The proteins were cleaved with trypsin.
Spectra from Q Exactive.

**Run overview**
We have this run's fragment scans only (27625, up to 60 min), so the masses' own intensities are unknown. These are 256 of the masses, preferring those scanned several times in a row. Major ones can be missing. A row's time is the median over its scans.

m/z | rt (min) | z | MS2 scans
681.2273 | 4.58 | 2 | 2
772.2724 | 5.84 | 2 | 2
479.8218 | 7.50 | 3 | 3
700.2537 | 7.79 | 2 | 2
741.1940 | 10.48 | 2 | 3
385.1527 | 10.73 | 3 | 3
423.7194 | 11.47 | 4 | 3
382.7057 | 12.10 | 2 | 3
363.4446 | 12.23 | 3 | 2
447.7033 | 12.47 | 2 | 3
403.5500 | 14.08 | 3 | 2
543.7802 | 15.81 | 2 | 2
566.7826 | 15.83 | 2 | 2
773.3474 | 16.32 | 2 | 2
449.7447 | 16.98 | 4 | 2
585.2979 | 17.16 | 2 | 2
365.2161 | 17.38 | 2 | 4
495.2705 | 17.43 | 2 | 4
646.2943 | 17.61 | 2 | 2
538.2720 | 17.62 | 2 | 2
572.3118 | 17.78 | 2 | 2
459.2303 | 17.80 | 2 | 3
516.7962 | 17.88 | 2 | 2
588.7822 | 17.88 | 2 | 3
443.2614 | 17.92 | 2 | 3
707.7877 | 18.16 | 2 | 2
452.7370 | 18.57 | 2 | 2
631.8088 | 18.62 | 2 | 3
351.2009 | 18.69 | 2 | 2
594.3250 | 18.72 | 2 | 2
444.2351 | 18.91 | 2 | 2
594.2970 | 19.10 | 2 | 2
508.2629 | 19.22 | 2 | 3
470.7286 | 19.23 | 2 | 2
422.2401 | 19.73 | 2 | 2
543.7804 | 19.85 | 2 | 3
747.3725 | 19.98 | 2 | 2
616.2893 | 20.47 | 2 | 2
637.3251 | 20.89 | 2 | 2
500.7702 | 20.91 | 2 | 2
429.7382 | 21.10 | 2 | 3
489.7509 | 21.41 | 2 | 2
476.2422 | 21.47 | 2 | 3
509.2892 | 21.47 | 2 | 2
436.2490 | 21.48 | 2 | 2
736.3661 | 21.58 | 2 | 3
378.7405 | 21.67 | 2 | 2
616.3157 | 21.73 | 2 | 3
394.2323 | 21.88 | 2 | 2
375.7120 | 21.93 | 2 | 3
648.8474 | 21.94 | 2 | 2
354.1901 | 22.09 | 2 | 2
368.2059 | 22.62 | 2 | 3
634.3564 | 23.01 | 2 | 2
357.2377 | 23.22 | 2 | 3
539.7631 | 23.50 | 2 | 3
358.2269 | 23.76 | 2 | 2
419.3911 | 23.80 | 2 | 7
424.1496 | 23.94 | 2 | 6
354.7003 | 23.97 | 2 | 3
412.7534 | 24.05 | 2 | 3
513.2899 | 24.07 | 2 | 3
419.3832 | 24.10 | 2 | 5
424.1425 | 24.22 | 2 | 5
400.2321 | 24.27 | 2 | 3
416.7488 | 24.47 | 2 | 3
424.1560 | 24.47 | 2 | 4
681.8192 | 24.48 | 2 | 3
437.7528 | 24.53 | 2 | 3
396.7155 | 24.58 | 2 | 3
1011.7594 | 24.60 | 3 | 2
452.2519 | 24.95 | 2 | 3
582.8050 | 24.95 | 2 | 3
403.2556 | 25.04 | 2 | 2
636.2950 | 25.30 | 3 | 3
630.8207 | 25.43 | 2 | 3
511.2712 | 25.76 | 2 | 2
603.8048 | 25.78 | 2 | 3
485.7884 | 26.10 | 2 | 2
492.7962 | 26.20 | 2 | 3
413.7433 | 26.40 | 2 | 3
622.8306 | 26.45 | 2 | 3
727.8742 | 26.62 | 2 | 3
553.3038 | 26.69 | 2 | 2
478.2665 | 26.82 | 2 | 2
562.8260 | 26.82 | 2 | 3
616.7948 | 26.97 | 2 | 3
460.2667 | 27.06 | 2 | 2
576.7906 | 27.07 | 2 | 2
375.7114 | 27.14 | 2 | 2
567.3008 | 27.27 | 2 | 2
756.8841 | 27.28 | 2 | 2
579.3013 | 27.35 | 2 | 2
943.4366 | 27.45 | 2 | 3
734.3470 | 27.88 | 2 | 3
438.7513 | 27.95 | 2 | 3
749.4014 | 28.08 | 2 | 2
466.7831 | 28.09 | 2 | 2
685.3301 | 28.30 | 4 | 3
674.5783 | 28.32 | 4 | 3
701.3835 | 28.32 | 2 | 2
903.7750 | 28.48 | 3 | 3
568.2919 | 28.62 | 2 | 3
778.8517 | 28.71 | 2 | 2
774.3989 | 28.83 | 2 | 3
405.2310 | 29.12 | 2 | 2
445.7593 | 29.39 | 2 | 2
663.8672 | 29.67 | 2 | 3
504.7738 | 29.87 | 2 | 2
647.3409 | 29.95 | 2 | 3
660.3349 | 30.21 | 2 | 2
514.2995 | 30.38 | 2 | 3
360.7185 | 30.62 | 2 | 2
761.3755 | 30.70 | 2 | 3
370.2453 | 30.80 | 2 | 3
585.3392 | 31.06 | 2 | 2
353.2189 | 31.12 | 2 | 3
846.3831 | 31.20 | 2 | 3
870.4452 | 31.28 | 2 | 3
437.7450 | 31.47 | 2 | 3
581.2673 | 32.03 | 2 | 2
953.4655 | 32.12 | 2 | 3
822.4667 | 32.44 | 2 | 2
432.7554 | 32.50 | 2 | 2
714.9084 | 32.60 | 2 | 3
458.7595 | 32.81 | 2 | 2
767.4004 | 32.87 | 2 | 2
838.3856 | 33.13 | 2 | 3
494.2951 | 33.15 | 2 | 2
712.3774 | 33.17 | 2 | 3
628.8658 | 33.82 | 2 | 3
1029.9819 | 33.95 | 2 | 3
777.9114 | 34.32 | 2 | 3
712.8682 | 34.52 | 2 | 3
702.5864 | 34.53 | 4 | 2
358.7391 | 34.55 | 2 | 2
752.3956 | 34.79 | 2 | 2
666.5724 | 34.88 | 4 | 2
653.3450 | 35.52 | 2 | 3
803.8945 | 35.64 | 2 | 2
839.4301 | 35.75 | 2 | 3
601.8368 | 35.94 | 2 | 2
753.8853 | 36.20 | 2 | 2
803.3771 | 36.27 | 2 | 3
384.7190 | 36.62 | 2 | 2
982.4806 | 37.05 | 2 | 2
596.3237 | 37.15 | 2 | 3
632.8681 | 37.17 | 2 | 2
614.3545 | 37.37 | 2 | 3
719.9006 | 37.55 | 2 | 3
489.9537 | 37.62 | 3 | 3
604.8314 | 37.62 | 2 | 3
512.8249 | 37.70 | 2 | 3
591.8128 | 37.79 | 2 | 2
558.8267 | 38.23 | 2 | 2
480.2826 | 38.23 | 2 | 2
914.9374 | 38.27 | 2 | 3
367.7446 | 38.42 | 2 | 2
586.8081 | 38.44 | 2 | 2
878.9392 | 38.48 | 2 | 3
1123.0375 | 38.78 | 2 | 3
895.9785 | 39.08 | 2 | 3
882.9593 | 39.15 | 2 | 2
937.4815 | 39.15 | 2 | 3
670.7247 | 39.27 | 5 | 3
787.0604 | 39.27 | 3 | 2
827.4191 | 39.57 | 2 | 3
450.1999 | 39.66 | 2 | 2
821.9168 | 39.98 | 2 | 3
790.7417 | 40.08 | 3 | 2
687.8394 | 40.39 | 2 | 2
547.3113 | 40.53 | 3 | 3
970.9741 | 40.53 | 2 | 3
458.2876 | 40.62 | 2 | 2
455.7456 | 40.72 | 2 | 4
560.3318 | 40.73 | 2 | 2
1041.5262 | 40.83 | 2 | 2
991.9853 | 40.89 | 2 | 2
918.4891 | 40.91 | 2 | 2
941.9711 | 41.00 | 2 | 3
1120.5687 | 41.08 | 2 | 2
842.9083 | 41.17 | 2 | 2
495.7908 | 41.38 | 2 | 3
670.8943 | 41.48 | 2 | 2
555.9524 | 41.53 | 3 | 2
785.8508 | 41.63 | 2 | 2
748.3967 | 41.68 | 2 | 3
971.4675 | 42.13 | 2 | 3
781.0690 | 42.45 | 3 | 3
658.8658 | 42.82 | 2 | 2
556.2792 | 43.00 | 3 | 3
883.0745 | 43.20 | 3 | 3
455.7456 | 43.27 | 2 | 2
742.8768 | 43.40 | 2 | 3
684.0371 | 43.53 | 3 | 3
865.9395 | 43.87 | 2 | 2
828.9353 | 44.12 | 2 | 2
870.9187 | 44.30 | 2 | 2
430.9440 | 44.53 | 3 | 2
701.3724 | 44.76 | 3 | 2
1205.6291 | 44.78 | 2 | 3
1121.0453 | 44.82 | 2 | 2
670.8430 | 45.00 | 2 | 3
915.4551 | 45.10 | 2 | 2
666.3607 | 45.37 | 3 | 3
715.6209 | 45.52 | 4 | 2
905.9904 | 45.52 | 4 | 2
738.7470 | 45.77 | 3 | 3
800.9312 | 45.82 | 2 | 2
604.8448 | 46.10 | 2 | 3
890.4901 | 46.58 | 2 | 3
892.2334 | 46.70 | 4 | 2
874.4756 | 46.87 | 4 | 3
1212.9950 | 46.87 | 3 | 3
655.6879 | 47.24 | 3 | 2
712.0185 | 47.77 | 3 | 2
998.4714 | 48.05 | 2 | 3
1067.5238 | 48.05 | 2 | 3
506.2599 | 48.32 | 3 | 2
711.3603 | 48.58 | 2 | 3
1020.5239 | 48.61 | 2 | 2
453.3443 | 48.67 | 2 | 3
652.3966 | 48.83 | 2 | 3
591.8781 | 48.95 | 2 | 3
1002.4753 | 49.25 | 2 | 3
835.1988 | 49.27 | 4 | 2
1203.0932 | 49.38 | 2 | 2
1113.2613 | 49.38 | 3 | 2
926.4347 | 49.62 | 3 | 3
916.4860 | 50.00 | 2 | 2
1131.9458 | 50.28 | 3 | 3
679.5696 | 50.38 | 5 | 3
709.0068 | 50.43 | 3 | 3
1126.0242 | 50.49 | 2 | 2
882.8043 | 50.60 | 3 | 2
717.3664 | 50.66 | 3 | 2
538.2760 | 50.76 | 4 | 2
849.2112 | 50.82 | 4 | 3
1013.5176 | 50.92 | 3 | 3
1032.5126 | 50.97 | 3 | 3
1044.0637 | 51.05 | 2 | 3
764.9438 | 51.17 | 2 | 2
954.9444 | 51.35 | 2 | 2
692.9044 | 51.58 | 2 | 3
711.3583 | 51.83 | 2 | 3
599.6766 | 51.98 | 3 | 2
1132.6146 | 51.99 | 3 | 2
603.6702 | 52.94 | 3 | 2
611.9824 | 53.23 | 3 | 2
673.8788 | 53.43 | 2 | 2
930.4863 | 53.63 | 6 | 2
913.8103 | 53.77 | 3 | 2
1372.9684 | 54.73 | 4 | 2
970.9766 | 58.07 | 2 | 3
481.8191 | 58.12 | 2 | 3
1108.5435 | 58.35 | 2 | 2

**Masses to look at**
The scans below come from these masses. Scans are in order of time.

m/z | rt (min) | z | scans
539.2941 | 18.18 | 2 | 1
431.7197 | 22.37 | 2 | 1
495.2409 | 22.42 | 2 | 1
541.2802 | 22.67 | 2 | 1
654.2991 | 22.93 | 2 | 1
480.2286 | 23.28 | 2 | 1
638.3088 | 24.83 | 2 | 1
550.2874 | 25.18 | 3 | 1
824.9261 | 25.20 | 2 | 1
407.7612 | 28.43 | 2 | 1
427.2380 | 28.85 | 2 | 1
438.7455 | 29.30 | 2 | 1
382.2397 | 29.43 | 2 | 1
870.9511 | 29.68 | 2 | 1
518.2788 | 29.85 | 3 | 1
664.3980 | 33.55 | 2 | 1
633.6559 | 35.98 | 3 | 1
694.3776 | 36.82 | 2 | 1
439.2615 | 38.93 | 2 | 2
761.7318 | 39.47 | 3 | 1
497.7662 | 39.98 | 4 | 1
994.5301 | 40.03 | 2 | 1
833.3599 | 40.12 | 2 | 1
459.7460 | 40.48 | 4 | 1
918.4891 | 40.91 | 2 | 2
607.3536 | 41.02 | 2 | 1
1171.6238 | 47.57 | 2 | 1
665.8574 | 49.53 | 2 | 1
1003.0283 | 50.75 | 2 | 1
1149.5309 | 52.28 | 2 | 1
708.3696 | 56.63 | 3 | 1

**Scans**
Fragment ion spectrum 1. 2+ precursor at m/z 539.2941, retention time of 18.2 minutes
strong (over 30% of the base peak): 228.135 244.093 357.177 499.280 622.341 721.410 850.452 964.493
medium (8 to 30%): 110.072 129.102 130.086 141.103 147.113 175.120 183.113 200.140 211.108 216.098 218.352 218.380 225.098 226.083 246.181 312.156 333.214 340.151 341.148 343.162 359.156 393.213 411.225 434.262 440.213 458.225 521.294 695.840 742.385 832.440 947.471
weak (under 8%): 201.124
Ions assigned:
y1-18 129.102
y1-17 130.086
y1 147.113
int VT-18 183.113
a2 200.140
int VT 201.124
b2-17 211.108
int NE-28 216.098
int NE-18 226.083
b2 228.135
int NE 244.093
y2 246.181
y3 333.214
b3-17 340.151
int NEV 343.162
b3 357.177
y4 434.262
y5 521.294
y6 622.341
y7 721.410
y8-18 832.440
y8 850.452
y9-17 947.471
y9 964.493
Call: INEVTSTSVK [99%]

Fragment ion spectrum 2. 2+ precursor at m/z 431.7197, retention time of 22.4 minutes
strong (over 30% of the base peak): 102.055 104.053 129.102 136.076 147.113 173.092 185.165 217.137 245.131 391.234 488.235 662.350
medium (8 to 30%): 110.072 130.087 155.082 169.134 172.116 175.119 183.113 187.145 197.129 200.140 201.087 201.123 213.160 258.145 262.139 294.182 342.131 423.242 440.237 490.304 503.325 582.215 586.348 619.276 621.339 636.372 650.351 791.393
Ions assigned:
E immonium 102.055
y1-18 129.102
y1-17 130.087
y1 147.113
a2 173.092
b2 201.087
y2 294.182
y3 391.234
y4 490.304
y6 662.350
y7 791.393
Call: AEGDVPFK [99%]

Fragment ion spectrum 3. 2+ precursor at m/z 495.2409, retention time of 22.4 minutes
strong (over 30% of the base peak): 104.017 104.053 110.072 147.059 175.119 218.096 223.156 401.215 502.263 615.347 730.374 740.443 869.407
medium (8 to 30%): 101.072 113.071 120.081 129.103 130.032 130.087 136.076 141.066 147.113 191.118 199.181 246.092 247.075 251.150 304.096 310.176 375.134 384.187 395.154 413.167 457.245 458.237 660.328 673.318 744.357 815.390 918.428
Ions assigned:
a2 101.072
M immonium 104.053
y1 175.119
int GMD 304.096
b4 375.134
y3-17 384.187
y3 401.215
y4 502.263
y5 615.347
y6 730.374
y8 918.428
Call: AGMDITPER [99%]

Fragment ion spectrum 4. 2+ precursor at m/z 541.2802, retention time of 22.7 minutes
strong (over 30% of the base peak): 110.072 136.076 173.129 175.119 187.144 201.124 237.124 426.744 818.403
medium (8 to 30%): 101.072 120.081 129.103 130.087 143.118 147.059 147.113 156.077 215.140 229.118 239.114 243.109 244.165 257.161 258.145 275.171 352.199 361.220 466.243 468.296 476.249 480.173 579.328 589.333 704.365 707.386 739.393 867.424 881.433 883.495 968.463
Ions assigned:
Q immonium 101.072
Y immonium 136.076
a2 173.129
y1 175.119
b2 201.124
y3 466.243
y4 579.328
y5 707.386
y6 881.433
y7 968.463
Call: LSC[Propionamide]QLYQR [99%]

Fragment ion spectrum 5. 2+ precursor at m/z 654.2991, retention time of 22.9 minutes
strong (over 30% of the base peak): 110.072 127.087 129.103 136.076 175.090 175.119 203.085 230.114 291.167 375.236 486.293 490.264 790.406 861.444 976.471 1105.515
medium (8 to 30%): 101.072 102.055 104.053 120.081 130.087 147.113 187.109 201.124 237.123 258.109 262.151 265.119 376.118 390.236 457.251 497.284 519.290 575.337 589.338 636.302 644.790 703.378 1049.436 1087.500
Ions assigned:
E immonium 102.055
M immonium 104.053
a2 175.090
y1 175.119
int LS 201.124
b2 203.085
y2 262.151
y3 375.236
int MED 376.118
y4 490.264
y5 589.338
y6 703.378
y7 790.406
y8 861.444
y9 976.471
y10-18 1087.500
y10 1105.515
Call: AMEDASNVDLSR [99%]

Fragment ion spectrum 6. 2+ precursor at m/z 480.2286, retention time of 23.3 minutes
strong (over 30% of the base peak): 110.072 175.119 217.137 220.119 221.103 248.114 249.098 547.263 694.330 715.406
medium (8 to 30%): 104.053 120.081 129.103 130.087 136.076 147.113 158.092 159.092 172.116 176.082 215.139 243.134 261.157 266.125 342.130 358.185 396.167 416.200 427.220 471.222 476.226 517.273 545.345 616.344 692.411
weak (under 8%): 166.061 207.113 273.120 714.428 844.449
Ions assigned:
H immonium 110.072
F immonium 120.081
y1-17 158.092
W immonium 159.092
y1 175.119
b2-18 248.114
b2-17 249.098
b2 266.125
y2-17 273.120
b3-17 396.167
y6^2 416.200
precursor-18^2 471.222
y3 476.226
y4 547.263
y5 694.330
Call: QHFAWDR [99%]
Likely co-fragmented peptide: LEVVVNER [z=2] - b2 243.134, y4 517.273, y5 616.344, y6 715.406, y7 844.449

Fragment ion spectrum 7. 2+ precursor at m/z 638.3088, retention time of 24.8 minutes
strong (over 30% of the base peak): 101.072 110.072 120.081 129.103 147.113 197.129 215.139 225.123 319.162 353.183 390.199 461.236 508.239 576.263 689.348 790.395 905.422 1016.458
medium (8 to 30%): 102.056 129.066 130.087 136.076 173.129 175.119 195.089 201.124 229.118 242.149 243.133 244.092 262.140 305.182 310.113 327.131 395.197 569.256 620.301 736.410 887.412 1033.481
Ions assigned:
Q immonium 101.072
a1 102.056
int AG 129.066
y1-18 129.103
y1-17 130.087
y1 147.113
int LD-28 201.124
a2 215.139
b2-18 225.123
int LD 229.118
int LQ 242.149
b2 243.133
int QD 244.092
y2 262.140
y3 319.162
b3-18 353.183
y4 390.199
y5 461.236
y10-18^2 508.239
b5-18 569.256
y6 576.263
y7 689.348
y8 790.395
y9-18 887.412
y9 905.422
y10-17 1016.458
y10 1033.481
Call: ELQDTLDAAGDK [99%]

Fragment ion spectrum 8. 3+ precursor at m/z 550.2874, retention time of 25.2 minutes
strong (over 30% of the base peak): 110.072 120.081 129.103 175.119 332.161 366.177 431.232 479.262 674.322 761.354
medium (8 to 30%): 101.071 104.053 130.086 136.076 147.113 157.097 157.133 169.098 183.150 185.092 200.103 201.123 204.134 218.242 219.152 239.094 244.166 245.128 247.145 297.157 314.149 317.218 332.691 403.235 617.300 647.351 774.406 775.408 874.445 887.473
Ions assigned:
Q immonium 101.071
H immonium 110.072
int PA 169.098
y1 175.119
int AQ 200.103
a2 201.123
int PAQ 297.157
b3 366.177
y3 431.232
b4 479.262
y5 617.300
b6 647.351
y6 674.322
y7 761.354
b7 775.408
y8 874.445
Call: LDHLPAQLSGGEQQR [99%]

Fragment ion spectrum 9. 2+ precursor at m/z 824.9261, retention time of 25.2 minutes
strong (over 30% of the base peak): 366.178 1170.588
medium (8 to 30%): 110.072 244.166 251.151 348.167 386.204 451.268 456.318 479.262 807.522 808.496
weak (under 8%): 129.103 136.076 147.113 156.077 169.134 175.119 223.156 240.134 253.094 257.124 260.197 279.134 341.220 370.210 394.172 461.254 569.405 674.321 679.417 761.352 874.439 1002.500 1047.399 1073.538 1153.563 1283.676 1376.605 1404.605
Same neutral mass as scan 8, at another charge and at about the same time. The peaks in common include scan 8's b3, b4, y1, y6, y7 and y8.
Ions assigned:
H immonium 110.072
y1 175.119
int HL-28 223.156
int HL 251.151
int DH 253.094
int QQ 257.124
b3-18 348.167
b3 366.178
int QLSG 386.204
a4 451.268
b4-18 461.254
b4 479.262
y6 674.321
y7 761.352
y8 874.439
y9 1002.500
y10 1073.538
y11-17 1153.563
y11 1170.588
y12 1283.676
Call: LDHLPAQLSGGEQQR [99%]

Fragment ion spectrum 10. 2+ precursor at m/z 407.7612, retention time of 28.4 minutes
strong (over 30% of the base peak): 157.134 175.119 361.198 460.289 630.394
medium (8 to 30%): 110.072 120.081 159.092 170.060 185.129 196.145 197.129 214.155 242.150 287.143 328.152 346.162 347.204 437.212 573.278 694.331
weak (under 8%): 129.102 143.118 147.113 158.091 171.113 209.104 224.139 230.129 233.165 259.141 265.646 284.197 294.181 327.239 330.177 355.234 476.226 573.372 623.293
Ions assigned:
int LG-28 143.118
a2 157.134
y1-17 158.091
int LG 171.113
y1 175.119
b2 185.129
a3 214.155
b3-18 224.139
b3 242.150
y2-17 259.141
int LGL 284.197
a4 327.239
y3-17 330.177
y3 347.204
b4 355.234
y4 460.289
y5 573.372
y6 630.394
Call: ALGLIATR [98%]

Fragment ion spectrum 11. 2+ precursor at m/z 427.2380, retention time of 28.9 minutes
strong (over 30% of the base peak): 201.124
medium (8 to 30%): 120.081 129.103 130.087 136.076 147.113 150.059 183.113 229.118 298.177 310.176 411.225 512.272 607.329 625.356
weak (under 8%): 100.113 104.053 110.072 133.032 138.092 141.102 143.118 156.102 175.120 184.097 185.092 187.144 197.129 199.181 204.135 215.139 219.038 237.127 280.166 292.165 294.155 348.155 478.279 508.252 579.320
Ions assigned:
y1-18 129.103
y1-17 130.087
Y immonium 136.076
y1 147.113
int LT-28 187.144
int LT-18 197.129
a2 201.124
int LT 215.139
b2 229.118
y2-18 292.165
y2 310.176
y3 411.225
y4 512.272
y5 625.356
Call: DLLTTYK [99%]

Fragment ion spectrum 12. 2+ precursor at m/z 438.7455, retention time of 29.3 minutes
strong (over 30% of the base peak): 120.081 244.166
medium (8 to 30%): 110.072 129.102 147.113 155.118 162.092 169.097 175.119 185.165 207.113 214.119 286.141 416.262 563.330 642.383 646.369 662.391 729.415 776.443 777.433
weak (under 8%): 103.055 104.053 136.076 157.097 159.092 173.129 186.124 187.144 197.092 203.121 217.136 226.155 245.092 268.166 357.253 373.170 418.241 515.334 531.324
Ions assigned:
F immonium 120.081
y1-18 129.102
y1 147.113
a2 207.113
y2-18 226.155
y2 244.166
int GVE 286.141
y3 357.253
int SGVE 373.170
y6 642.383
y7 729.415
Call: FSGVELPK [98%]

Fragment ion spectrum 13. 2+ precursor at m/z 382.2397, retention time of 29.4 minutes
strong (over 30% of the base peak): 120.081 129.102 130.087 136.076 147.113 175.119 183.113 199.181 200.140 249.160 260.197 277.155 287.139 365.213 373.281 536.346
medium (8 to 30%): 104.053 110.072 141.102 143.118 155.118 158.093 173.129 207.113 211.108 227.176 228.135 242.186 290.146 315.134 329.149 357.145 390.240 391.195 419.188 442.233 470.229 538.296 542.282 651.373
Ions assigned:
y1-18 129.102
y1-17 130.087
Y immonium 136.076
a2 143.118
y1 147.113
int LL-28 199.181
a3 200.140
int LL 227.176
b3 228.135
y2-18 242.186
int YL-28 249.160
y2 260.197
int YL 277.155
y3 373.281
int YLL 390.240
b4 391.195
y4 536.346
Call: GIGYLLK [90%]

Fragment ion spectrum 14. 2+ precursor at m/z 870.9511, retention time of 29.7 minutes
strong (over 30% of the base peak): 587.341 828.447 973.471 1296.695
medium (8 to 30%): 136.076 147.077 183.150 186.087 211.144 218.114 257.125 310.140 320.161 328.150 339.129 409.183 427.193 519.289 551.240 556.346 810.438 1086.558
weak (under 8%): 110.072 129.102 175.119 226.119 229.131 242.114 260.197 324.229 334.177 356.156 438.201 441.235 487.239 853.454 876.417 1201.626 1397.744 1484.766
Ions assigned:
y1 175.119
int PI-28 183.150
b3 186.087
int PI 211.144
a4 229.131
b4 257.125
int PIL 324.229
b6-18 427.193
y10^2 487.239
y5 519.289
y9 876.417
y10 973.471
y11 1086.558
y13 1296.695
y14 1397.744
y15 1484.766
Call: GAGASTPILPGGQDSSLGR [99%]

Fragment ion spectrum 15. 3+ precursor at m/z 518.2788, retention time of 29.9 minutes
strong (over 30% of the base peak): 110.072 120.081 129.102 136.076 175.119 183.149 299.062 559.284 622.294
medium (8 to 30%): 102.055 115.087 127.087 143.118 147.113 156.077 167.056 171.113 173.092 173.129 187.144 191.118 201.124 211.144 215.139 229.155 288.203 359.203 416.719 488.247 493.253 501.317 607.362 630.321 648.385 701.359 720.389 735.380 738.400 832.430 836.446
Ions assigned:
E immonium 102.055
H immonium 110.072
y1 175.119
y3 359.203
y4 488.247
y5 559.284
b6 607.362
y6 630.321
y7 701.359
b7-18 720.389
b7 738.400
Call: VVLHASMLAAAESPR isolated at M+1 [90%]

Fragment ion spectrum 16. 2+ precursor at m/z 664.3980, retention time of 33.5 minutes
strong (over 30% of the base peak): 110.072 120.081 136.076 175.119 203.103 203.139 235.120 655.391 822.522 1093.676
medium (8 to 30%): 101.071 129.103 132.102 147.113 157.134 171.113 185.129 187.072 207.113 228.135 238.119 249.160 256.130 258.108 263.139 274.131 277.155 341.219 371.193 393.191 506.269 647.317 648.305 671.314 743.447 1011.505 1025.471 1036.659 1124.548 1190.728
Ions assigned:
H immonium 110.072
y1 175.119
int AGV 228.135
b2 235.120
int PGT-18 238.119
int PGT 256.130
b3-18 274.131
b4 393.191
b5 506.269
precursor-18^2 655.391
y8 822.522
y10 1036.659
y11 1093.676
y12 1190.728
Call: HPGTLPAGVPLLR [99%]

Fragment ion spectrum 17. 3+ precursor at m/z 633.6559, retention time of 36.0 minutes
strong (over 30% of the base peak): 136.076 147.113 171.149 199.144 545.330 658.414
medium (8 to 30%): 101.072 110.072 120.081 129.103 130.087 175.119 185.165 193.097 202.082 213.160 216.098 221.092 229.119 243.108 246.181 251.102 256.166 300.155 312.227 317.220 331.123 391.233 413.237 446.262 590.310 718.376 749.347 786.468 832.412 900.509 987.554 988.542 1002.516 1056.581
Ions assigned:
Q immonium 101.072
y1-18 129.103
y1-17 130.087
Y immonium 136.076
y1 147.113
a2 171.149
int IV-28 185.165
int GY-28 193.097
b2 199.144
int SN 202.082
int IV 213.160
int SQ 216.098
int GY 221.092
int VE 229.119
int NQ 243.108
y2 246.181
int YS 251.102
b3 256.166
int VEA 300.155
y3 317.220
int SQD 331.123
int IVEA 413.237
y4 446.262
y5 545.330
y6 658.414
b7 749.347
y7 786.468
y8 900.509
y9 987.554
Call: VVGYSQDYSNQIVEAVK [99%]

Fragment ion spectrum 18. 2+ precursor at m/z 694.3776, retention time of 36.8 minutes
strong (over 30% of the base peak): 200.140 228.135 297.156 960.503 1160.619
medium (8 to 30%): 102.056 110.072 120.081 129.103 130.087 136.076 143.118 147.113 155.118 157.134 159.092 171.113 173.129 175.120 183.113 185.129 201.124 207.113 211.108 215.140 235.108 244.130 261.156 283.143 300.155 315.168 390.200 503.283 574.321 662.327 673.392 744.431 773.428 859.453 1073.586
Ions assigned:
E immonium 102.056
y1-18 129.103
y1-17 130.087
int AV-28 143.118
y1 147.113
int AL-28 157.134
int AV 171.113
int LS-28 173.129
int LS-18 183.113
int AL 185.129
a2 200.140
int LS 201.124
b2-17 211.108
int IT 215.140
b2 228.135
y2-17 244.130
y2 261.156
b3-18 297.156
b3 315.168
y3 390.200
y4 503.283
y5 574.321
y6 673.392
y7 744.431
y8 859.453
y9 960.503
y10 1073.586
y11 1160.619
Call: NLSITDAVALENK [99%]

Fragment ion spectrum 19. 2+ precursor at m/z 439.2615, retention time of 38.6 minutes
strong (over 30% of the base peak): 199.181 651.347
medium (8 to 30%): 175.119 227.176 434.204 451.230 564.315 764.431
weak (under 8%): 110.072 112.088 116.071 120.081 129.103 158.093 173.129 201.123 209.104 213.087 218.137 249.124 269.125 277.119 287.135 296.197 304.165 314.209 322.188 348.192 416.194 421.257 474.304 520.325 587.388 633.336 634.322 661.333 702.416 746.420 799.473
Ions assigned:
R-17 immonium 112.088
F immonium 120.081
y1-17 158.093
int LS-28 173.129
y1 175.119
a2 199.181
int LS 201.123
b2 227.176
int FE-28 249.124
int FE 277.119
y2-17 287.135
b3-18 296.197
y2 304.165
b3 314.209
int SIF 348.192
y3-17 434.204
y3 451.230
y4 564.315
y5-18 633.336
y5-17 634.322
y5 651.347
y6-18 746.420
y6 764.431
Call: ILSIFER [99%]

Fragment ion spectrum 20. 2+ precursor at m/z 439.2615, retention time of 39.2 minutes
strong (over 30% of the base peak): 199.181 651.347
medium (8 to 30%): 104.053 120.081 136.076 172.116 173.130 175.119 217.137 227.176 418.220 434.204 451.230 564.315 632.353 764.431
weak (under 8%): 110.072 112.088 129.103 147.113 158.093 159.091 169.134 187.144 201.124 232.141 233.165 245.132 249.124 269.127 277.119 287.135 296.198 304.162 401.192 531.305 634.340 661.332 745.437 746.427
Same precursor as scan 19. Shared peaks include that scan's b2, y1, y2, y3, y4, y5 and y6.
Ions assigned:
R-17 immonium 112.088
F immonium 120.081
y1-17 158.093
int LS-28 173.130
y1 175.119
a2 199.181
int LS 201.124
b2 227.176
int FE-28 249.124
int FE 277.119
y2-17 287.135
b3-18 296.198
y2 304.162
y3-17 434.204
y3 451.230
y4 564.315
y5 651.347
y6-18 746.427
y6 764.431
Call: ILSIFER [99%]

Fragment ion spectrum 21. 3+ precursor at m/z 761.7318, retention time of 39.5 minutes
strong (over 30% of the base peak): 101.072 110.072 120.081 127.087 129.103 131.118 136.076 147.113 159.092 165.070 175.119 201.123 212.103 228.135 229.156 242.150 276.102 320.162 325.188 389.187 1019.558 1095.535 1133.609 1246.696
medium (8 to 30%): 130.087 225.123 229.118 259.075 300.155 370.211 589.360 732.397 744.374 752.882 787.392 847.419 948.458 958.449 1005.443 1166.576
Ions assigned:
Q immonium 101.072
H immonium 110.072
F immonium 120.081
y1 175.119
b2-17 225.123
b2 242.150
int AFT 320.162
b3 370.211
y6 732.397
y14^2 787.392
y7 847.419
y8 948.458
y9 1095.535
y10 1166.576
Call: IQQINIVGNHAFTN[Deamidated]DELISR [90%]

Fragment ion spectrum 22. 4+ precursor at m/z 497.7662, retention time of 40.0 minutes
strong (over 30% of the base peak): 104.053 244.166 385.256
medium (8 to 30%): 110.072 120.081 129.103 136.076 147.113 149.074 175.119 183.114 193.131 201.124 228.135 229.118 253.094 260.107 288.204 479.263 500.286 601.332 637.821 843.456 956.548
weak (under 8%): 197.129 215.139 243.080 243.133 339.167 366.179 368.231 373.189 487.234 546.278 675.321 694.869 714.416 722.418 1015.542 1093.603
Ions assigned:
M immonium 104.053
H immonium 110.072
y1 175.119
y3^2 193.131
int IT-18 197.129
int IT 215.139
int LN 228.135
b2-17 243.080
int IE 243.133
b2 260.107
y2 288.204
y3-17 368.231
b3 373.189
y3 385.256
b4 487.234
y4 500.286
y5 601.332
b11^2 637.821
y12^2 694.869
y6 714.416
y7 843.456
y8 956.548
y9 1093.603
Call: MQLNITGHHIEITDPLR [99%]

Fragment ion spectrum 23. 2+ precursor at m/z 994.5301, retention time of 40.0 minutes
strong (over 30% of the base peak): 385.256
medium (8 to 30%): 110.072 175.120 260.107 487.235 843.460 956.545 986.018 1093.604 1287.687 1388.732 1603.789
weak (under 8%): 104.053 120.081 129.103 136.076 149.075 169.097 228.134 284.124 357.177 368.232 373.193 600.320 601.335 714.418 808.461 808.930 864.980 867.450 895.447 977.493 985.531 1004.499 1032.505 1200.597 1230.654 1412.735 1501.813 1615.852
Same neutral mass as scan 22, at another charge and at about the same time. Recurring here: scan 22's b4, y1, y3, y5, y6, y7, y8 and y9.
Ions assigned:
M immonium 104.053
H immonium 110.072
y1 175.120
int LN 228.134
b2 260.107
y3-17 368.232
b3 373.193
y3 385.256
b4 487.235
b5 600.320
y5 601.335
y6 714.418
y7 843.460
y15^2 864.980
a8 867.450
b8 895.447
y8 956.545
precursor-18^2 985.531
precursor-17^2 986.018
b9 1032.505
y9 1093.604
y10 1230.654
y11 1287.687
y12 1388.732
y13 1501.813
b14 1603.789
y14 1615.852
Call: MQLNITGHHIEITDPLR [90%]

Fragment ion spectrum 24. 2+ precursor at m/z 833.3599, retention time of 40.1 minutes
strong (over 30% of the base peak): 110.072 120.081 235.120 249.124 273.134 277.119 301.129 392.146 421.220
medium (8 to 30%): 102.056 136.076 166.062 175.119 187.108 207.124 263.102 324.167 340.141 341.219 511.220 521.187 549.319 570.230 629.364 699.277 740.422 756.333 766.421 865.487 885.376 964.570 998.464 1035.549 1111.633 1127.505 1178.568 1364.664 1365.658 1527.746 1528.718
Ions assigned:
E immonium 102.056
H immonium 110.072
F immonium 120.081
Y immonium 136.076
y2 187.108
int PH-28 207.124
int PH 235.120
a2 249.124
int DF 263.102
b2 277.119
y3 324.167
b3 392.146
y4 421.220
int EDFE 521.187
y7 756.333
y8 885.376
y9 998.464
y10 1127.505
Call: FEDFEIEGYDPHPA [99%]

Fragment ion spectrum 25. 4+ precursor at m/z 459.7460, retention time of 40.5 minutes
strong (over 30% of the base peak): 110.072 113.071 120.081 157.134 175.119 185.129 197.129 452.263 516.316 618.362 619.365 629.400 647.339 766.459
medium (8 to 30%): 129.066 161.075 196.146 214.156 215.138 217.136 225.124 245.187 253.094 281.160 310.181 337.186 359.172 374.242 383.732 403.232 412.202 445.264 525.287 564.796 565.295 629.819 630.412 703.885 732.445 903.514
Ions assigned:
H immonium 110.072
F immonium 120.081
y1 175.119
a2 214.156
b2-17 225.124
int DH 253.094
b3-18 281.160
y6^2 383.732
y3 403.232
b4-18 412.202
y7^2 452.263
y4 516.316
b5-18 525.287
y9-18^2 564.796
y9-17^2 565.295
y5 629.400
y10^2 647.339
y11^2 703.885
y6 766.459
y7 903.514
Call: QIGMIFQDHHLLLDR [99%]

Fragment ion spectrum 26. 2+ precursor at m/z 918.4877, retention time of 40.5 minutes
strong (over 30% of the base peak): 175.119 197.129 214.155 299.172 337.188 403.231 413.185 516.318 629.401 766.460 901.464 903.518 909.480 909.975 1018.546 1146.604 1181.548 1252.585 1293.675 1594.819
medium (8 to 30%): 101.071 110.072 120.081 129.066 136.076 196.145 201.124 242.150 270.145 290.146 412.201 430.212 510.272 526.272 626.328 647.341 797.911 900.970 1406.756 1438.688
The same neutral mass as scan 25, in a different charge state and at about the same time. Recurring here: that scan's y1, y3, y4, y5, y6, y7 and y10^2.
Ions assigned:
a1 101.071
H immonium 110.072
F immonium 120.081
y1 175.119
a2 214.155
b2 242.150
y2 290.146
b3 299.172
y3 403.231
b4-18 412.201
b4-17 413.185
b4 430.212
y4 516.318
b5-17 526.272
y5 629.401
y10^2 647.341
y6 766.460
y13^2 797.911
y7 903.518
precursor-18^2 909.480
precursor-17^2 909.975
y8 1018.546
y9 1146.604
y10 1293.675
y11 1406.756
y13 1594.819
Call: QIGMIFQDHHLLLDR [99%]

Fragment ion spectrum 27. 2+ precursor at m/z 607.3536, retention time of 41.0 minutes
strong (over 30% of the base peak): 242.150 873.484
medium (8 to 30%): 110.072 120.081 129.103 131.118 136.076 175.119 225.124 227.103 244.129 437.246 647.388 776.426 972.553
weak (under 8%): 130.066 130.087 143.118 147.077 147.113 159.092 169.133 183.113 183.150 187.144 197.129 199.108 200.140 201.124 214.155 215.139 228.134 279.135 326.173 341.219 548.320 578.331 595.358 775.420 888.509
Ions assigned:
Y immonium 136.076
int VP-28 169.133
int VP 197.129
int PE-28 199.108
int QV-28 200.140
a2 214.155
b2-17 225.124
int PE 227.103
int QV 228.134
b2 242.150
y2 279.135
int VPE 326.173
b3 341.219
y7^2 437.246
y4 548.320
int PEVLR 595.358
y5 647.388
y6 776.426
y7 873.484
y8 972.553
Call: IQVPEVLRPY [99%]

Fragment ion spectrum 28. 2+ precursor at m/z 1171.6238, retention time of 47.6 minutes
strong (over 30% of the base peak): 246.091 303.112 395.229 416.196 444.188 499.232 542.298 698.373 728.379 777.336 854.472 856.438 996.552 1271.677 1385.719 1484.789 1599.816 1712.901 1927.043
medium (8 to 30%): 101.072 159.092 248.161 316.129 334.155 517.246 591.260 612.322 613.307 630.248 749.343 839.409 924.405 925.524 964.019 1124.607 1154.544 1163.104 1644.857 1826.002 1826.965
Ions assigned:
Q immonium 101.072
b2 246.091
b3 303.112
b4 416.196
b5-18 499.232
b5 517.246
b6-18 612.322
b6-17 613.307
y6 698.373
y7 854.472
y17^2 964.019
y9 996.552
y10 1124.607
precursor-17^2 1163.104
y11 1271.677
y12 1385.719
y13 1484.789
y14 1599.816
b15 1644.857
y15 1712.901
y17 1927.043
Call: NMGITLLDVNFQAARPPEEVK [90%]

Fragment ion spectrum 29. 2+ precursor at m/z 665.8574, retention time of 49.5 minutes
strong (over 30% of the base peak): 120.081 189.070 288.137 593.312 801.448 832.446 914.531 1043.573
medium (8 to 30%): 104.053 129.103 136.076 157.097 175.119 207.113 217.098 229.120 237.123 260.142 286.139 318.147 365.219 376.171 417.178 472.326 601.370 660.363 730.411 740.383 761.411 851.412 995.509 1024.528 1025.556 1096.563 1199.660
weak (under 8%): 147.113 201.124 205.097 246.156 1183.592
Ions assigned:
M immonium 104.053
int GV-28 129.103
int GV 157.097
y1 175.119
b2 189.070
int VE-28 201.124
int VE 229.120
y2 246.156
a3 260.142
int GVE 286.139
b3 288.137
b4 417.178
y4 472.326
y5 601.370
y6 730.411
y7 801.448
y8 914.531
y9-18 1025.556
y9 1043.573
y11 1199.660
Call: MGVELAEELLAR [99%]
Likely co-fragmented peptide: GTFGVQFPMFAK [z=2] - y1 147.113, y3 365.219, y5 593.312, y6 740.383, y9 1024.528

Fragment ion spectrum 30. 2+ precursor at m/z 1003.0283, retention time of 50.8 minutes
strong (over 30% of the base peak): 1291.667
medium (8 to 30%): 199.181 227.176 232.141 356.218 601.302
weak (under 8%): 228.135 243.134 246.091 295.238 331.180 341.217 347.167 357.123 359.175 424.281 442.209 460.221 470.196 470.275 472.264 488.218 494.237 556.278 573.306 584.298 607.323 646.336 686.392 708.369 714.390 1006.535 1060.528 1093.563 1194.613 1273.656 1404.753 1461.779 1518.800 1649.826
Ions assigned:
a2 199.181
b2 227.176
int GGI 228.135
y2 232.141
int LE 243.134
int MGG 246.091
y3 347.167
b3 356.218
int MGGI 359.175
y4 494.237
a6 573.306
b6 601.302
y5 607.323
y12^2 646.336
a7 686.392
y6 708.369
b7 714.390
y9 1006.535
y10 1093.563
y11 1194.613
y12-18 1273.656
y12 1291.667
y13 1404.753
y14 1461.779
y15 1518.800
y16 1649.826
Call: LLEMGGIPTSGQITLFDGR [99%]

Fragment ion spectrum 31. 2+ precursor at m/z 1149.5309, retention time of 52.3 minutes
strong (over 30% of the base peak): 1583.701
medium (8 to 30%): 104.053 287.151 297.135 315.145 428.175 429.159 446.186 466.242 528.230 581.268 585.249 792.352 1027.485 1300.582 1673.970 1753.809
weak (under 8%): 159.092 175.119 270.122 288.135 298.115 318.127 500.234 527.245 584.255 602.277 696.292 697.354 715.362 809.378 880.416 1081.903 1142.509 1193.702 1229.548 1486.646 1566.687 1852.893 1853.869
Ions assigned:
M immonium 104.053
W immonium 159.092
y1 175.119
a2 287.151
b2-18 297.135
b2 315.145
int WM 318.127
b3-18 428.175
b3-17 429.159
b3 446.186
y3 466.242
b4-18 527.245
b4-17 528.230
y4 581.268
b5-17 585.249
b5 602.277
y5 696.292
b6-18 697.354
b6 715.362
y14^2 792.352
y6 809.378
y7 880.416
y8 1027.485
y9 1142.509
y10 1229.548
y11 1300.582
y13 1486.646
y14 1583.701
y16 1753.809
Call: QWMVGLPGEASDFALDDQYR [99%]

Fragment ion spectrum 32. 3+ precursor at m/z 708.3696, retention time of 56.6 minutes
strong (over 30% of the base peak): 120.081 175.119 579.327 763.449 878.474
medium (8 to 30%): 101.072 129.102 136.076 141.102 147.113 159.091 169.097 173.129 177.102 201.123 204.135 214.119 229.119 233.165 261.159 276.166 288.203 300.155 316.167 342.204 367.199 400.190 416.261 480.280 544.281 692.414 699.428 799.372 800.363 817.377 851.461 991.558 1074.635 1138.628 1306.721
Ions assigned:
a1 101.072
F immonium 120.081
Y immonium 136.076
int PA-28 141.102
int PA 169.097
y1 175.119
int LD-28 201.123
int LD 229.119
int FL-28 233.165
int FL 261.159
y2 288.203
int LDA 300.155
int PAF 316.167
y3 416.261
int PAFLD 544.281
y4 579.327
y5 692.414
y6 763.449
b9-18 799.372
b9-17 800.363
b9 817.377
y7 878.474
y8 991.558
y9 1138.628
y11 1306.721
Call: QAAGPGSFTPAFLDALYQLR [99%]

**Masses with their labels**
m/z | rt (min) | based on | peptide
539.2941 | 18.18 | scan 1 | INEVTSTSVK
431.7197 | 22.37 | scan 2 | AEGDVPFK
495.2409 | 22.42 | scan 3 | AGMDITPER
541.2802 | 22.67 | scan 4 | LSC[Propionamide]QLYQR
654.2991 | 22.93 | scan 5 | AMEDASNVDLSR
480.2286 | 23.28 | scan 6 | QHFAWDR
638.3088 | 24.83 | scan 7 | ELQDTLDAAGDK
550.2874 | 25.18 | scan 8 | LDHLPAQLSGGEQQR
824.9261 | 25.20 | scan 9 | LDHLPAQLSGGEQQR
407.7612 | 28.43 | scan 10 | ALGLIATR
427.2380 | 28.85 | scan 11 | DLLTTYK
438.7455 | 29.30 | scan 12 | FSGVELPK
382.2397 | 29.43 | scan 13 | GIGYLLK
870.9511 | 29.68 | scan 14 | GAGASTPILPGGQDSSLGR
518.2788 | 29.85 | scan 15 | VVLHASMLAAAESPR isolated at M+1
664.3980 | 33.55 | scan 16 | HPGTLPAGVPLLR
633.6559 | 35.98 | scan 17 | VVGYSQDYSNQIVEAVK
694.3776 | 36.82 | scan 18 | NLSITDAVALENK
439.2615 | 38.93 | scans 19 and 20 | ILSIFER
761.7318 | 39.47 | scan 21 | IQQINIVGNHAFTN[Deamidated]DELISR
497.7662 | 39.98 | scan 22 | MQLNITGHHIEITDPLR
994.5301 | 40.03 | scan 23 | MQLNITGHHIEITDPLR
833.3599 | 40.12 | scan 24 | FEDFEIEGYDPHPA
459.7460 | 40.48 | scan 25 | QIGMIFQDHHLLLDR
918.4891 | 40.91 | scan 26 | QIGMIFQDHHLLLDR
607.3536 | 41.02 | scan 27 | IQVPEVLRPY
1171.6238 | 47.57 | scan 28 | NMGITLLDVNFQAARPPEEVK
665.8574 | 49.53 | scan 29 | MGVELAEELLAR
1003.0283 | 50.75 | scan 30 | LLEMGGIPTSGQITLFDGR
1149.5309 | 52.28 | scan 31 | QWMVGLPGEASDFALDDQYR
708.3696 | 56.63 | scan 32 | QAAGPGSFTPAFLDALYQLR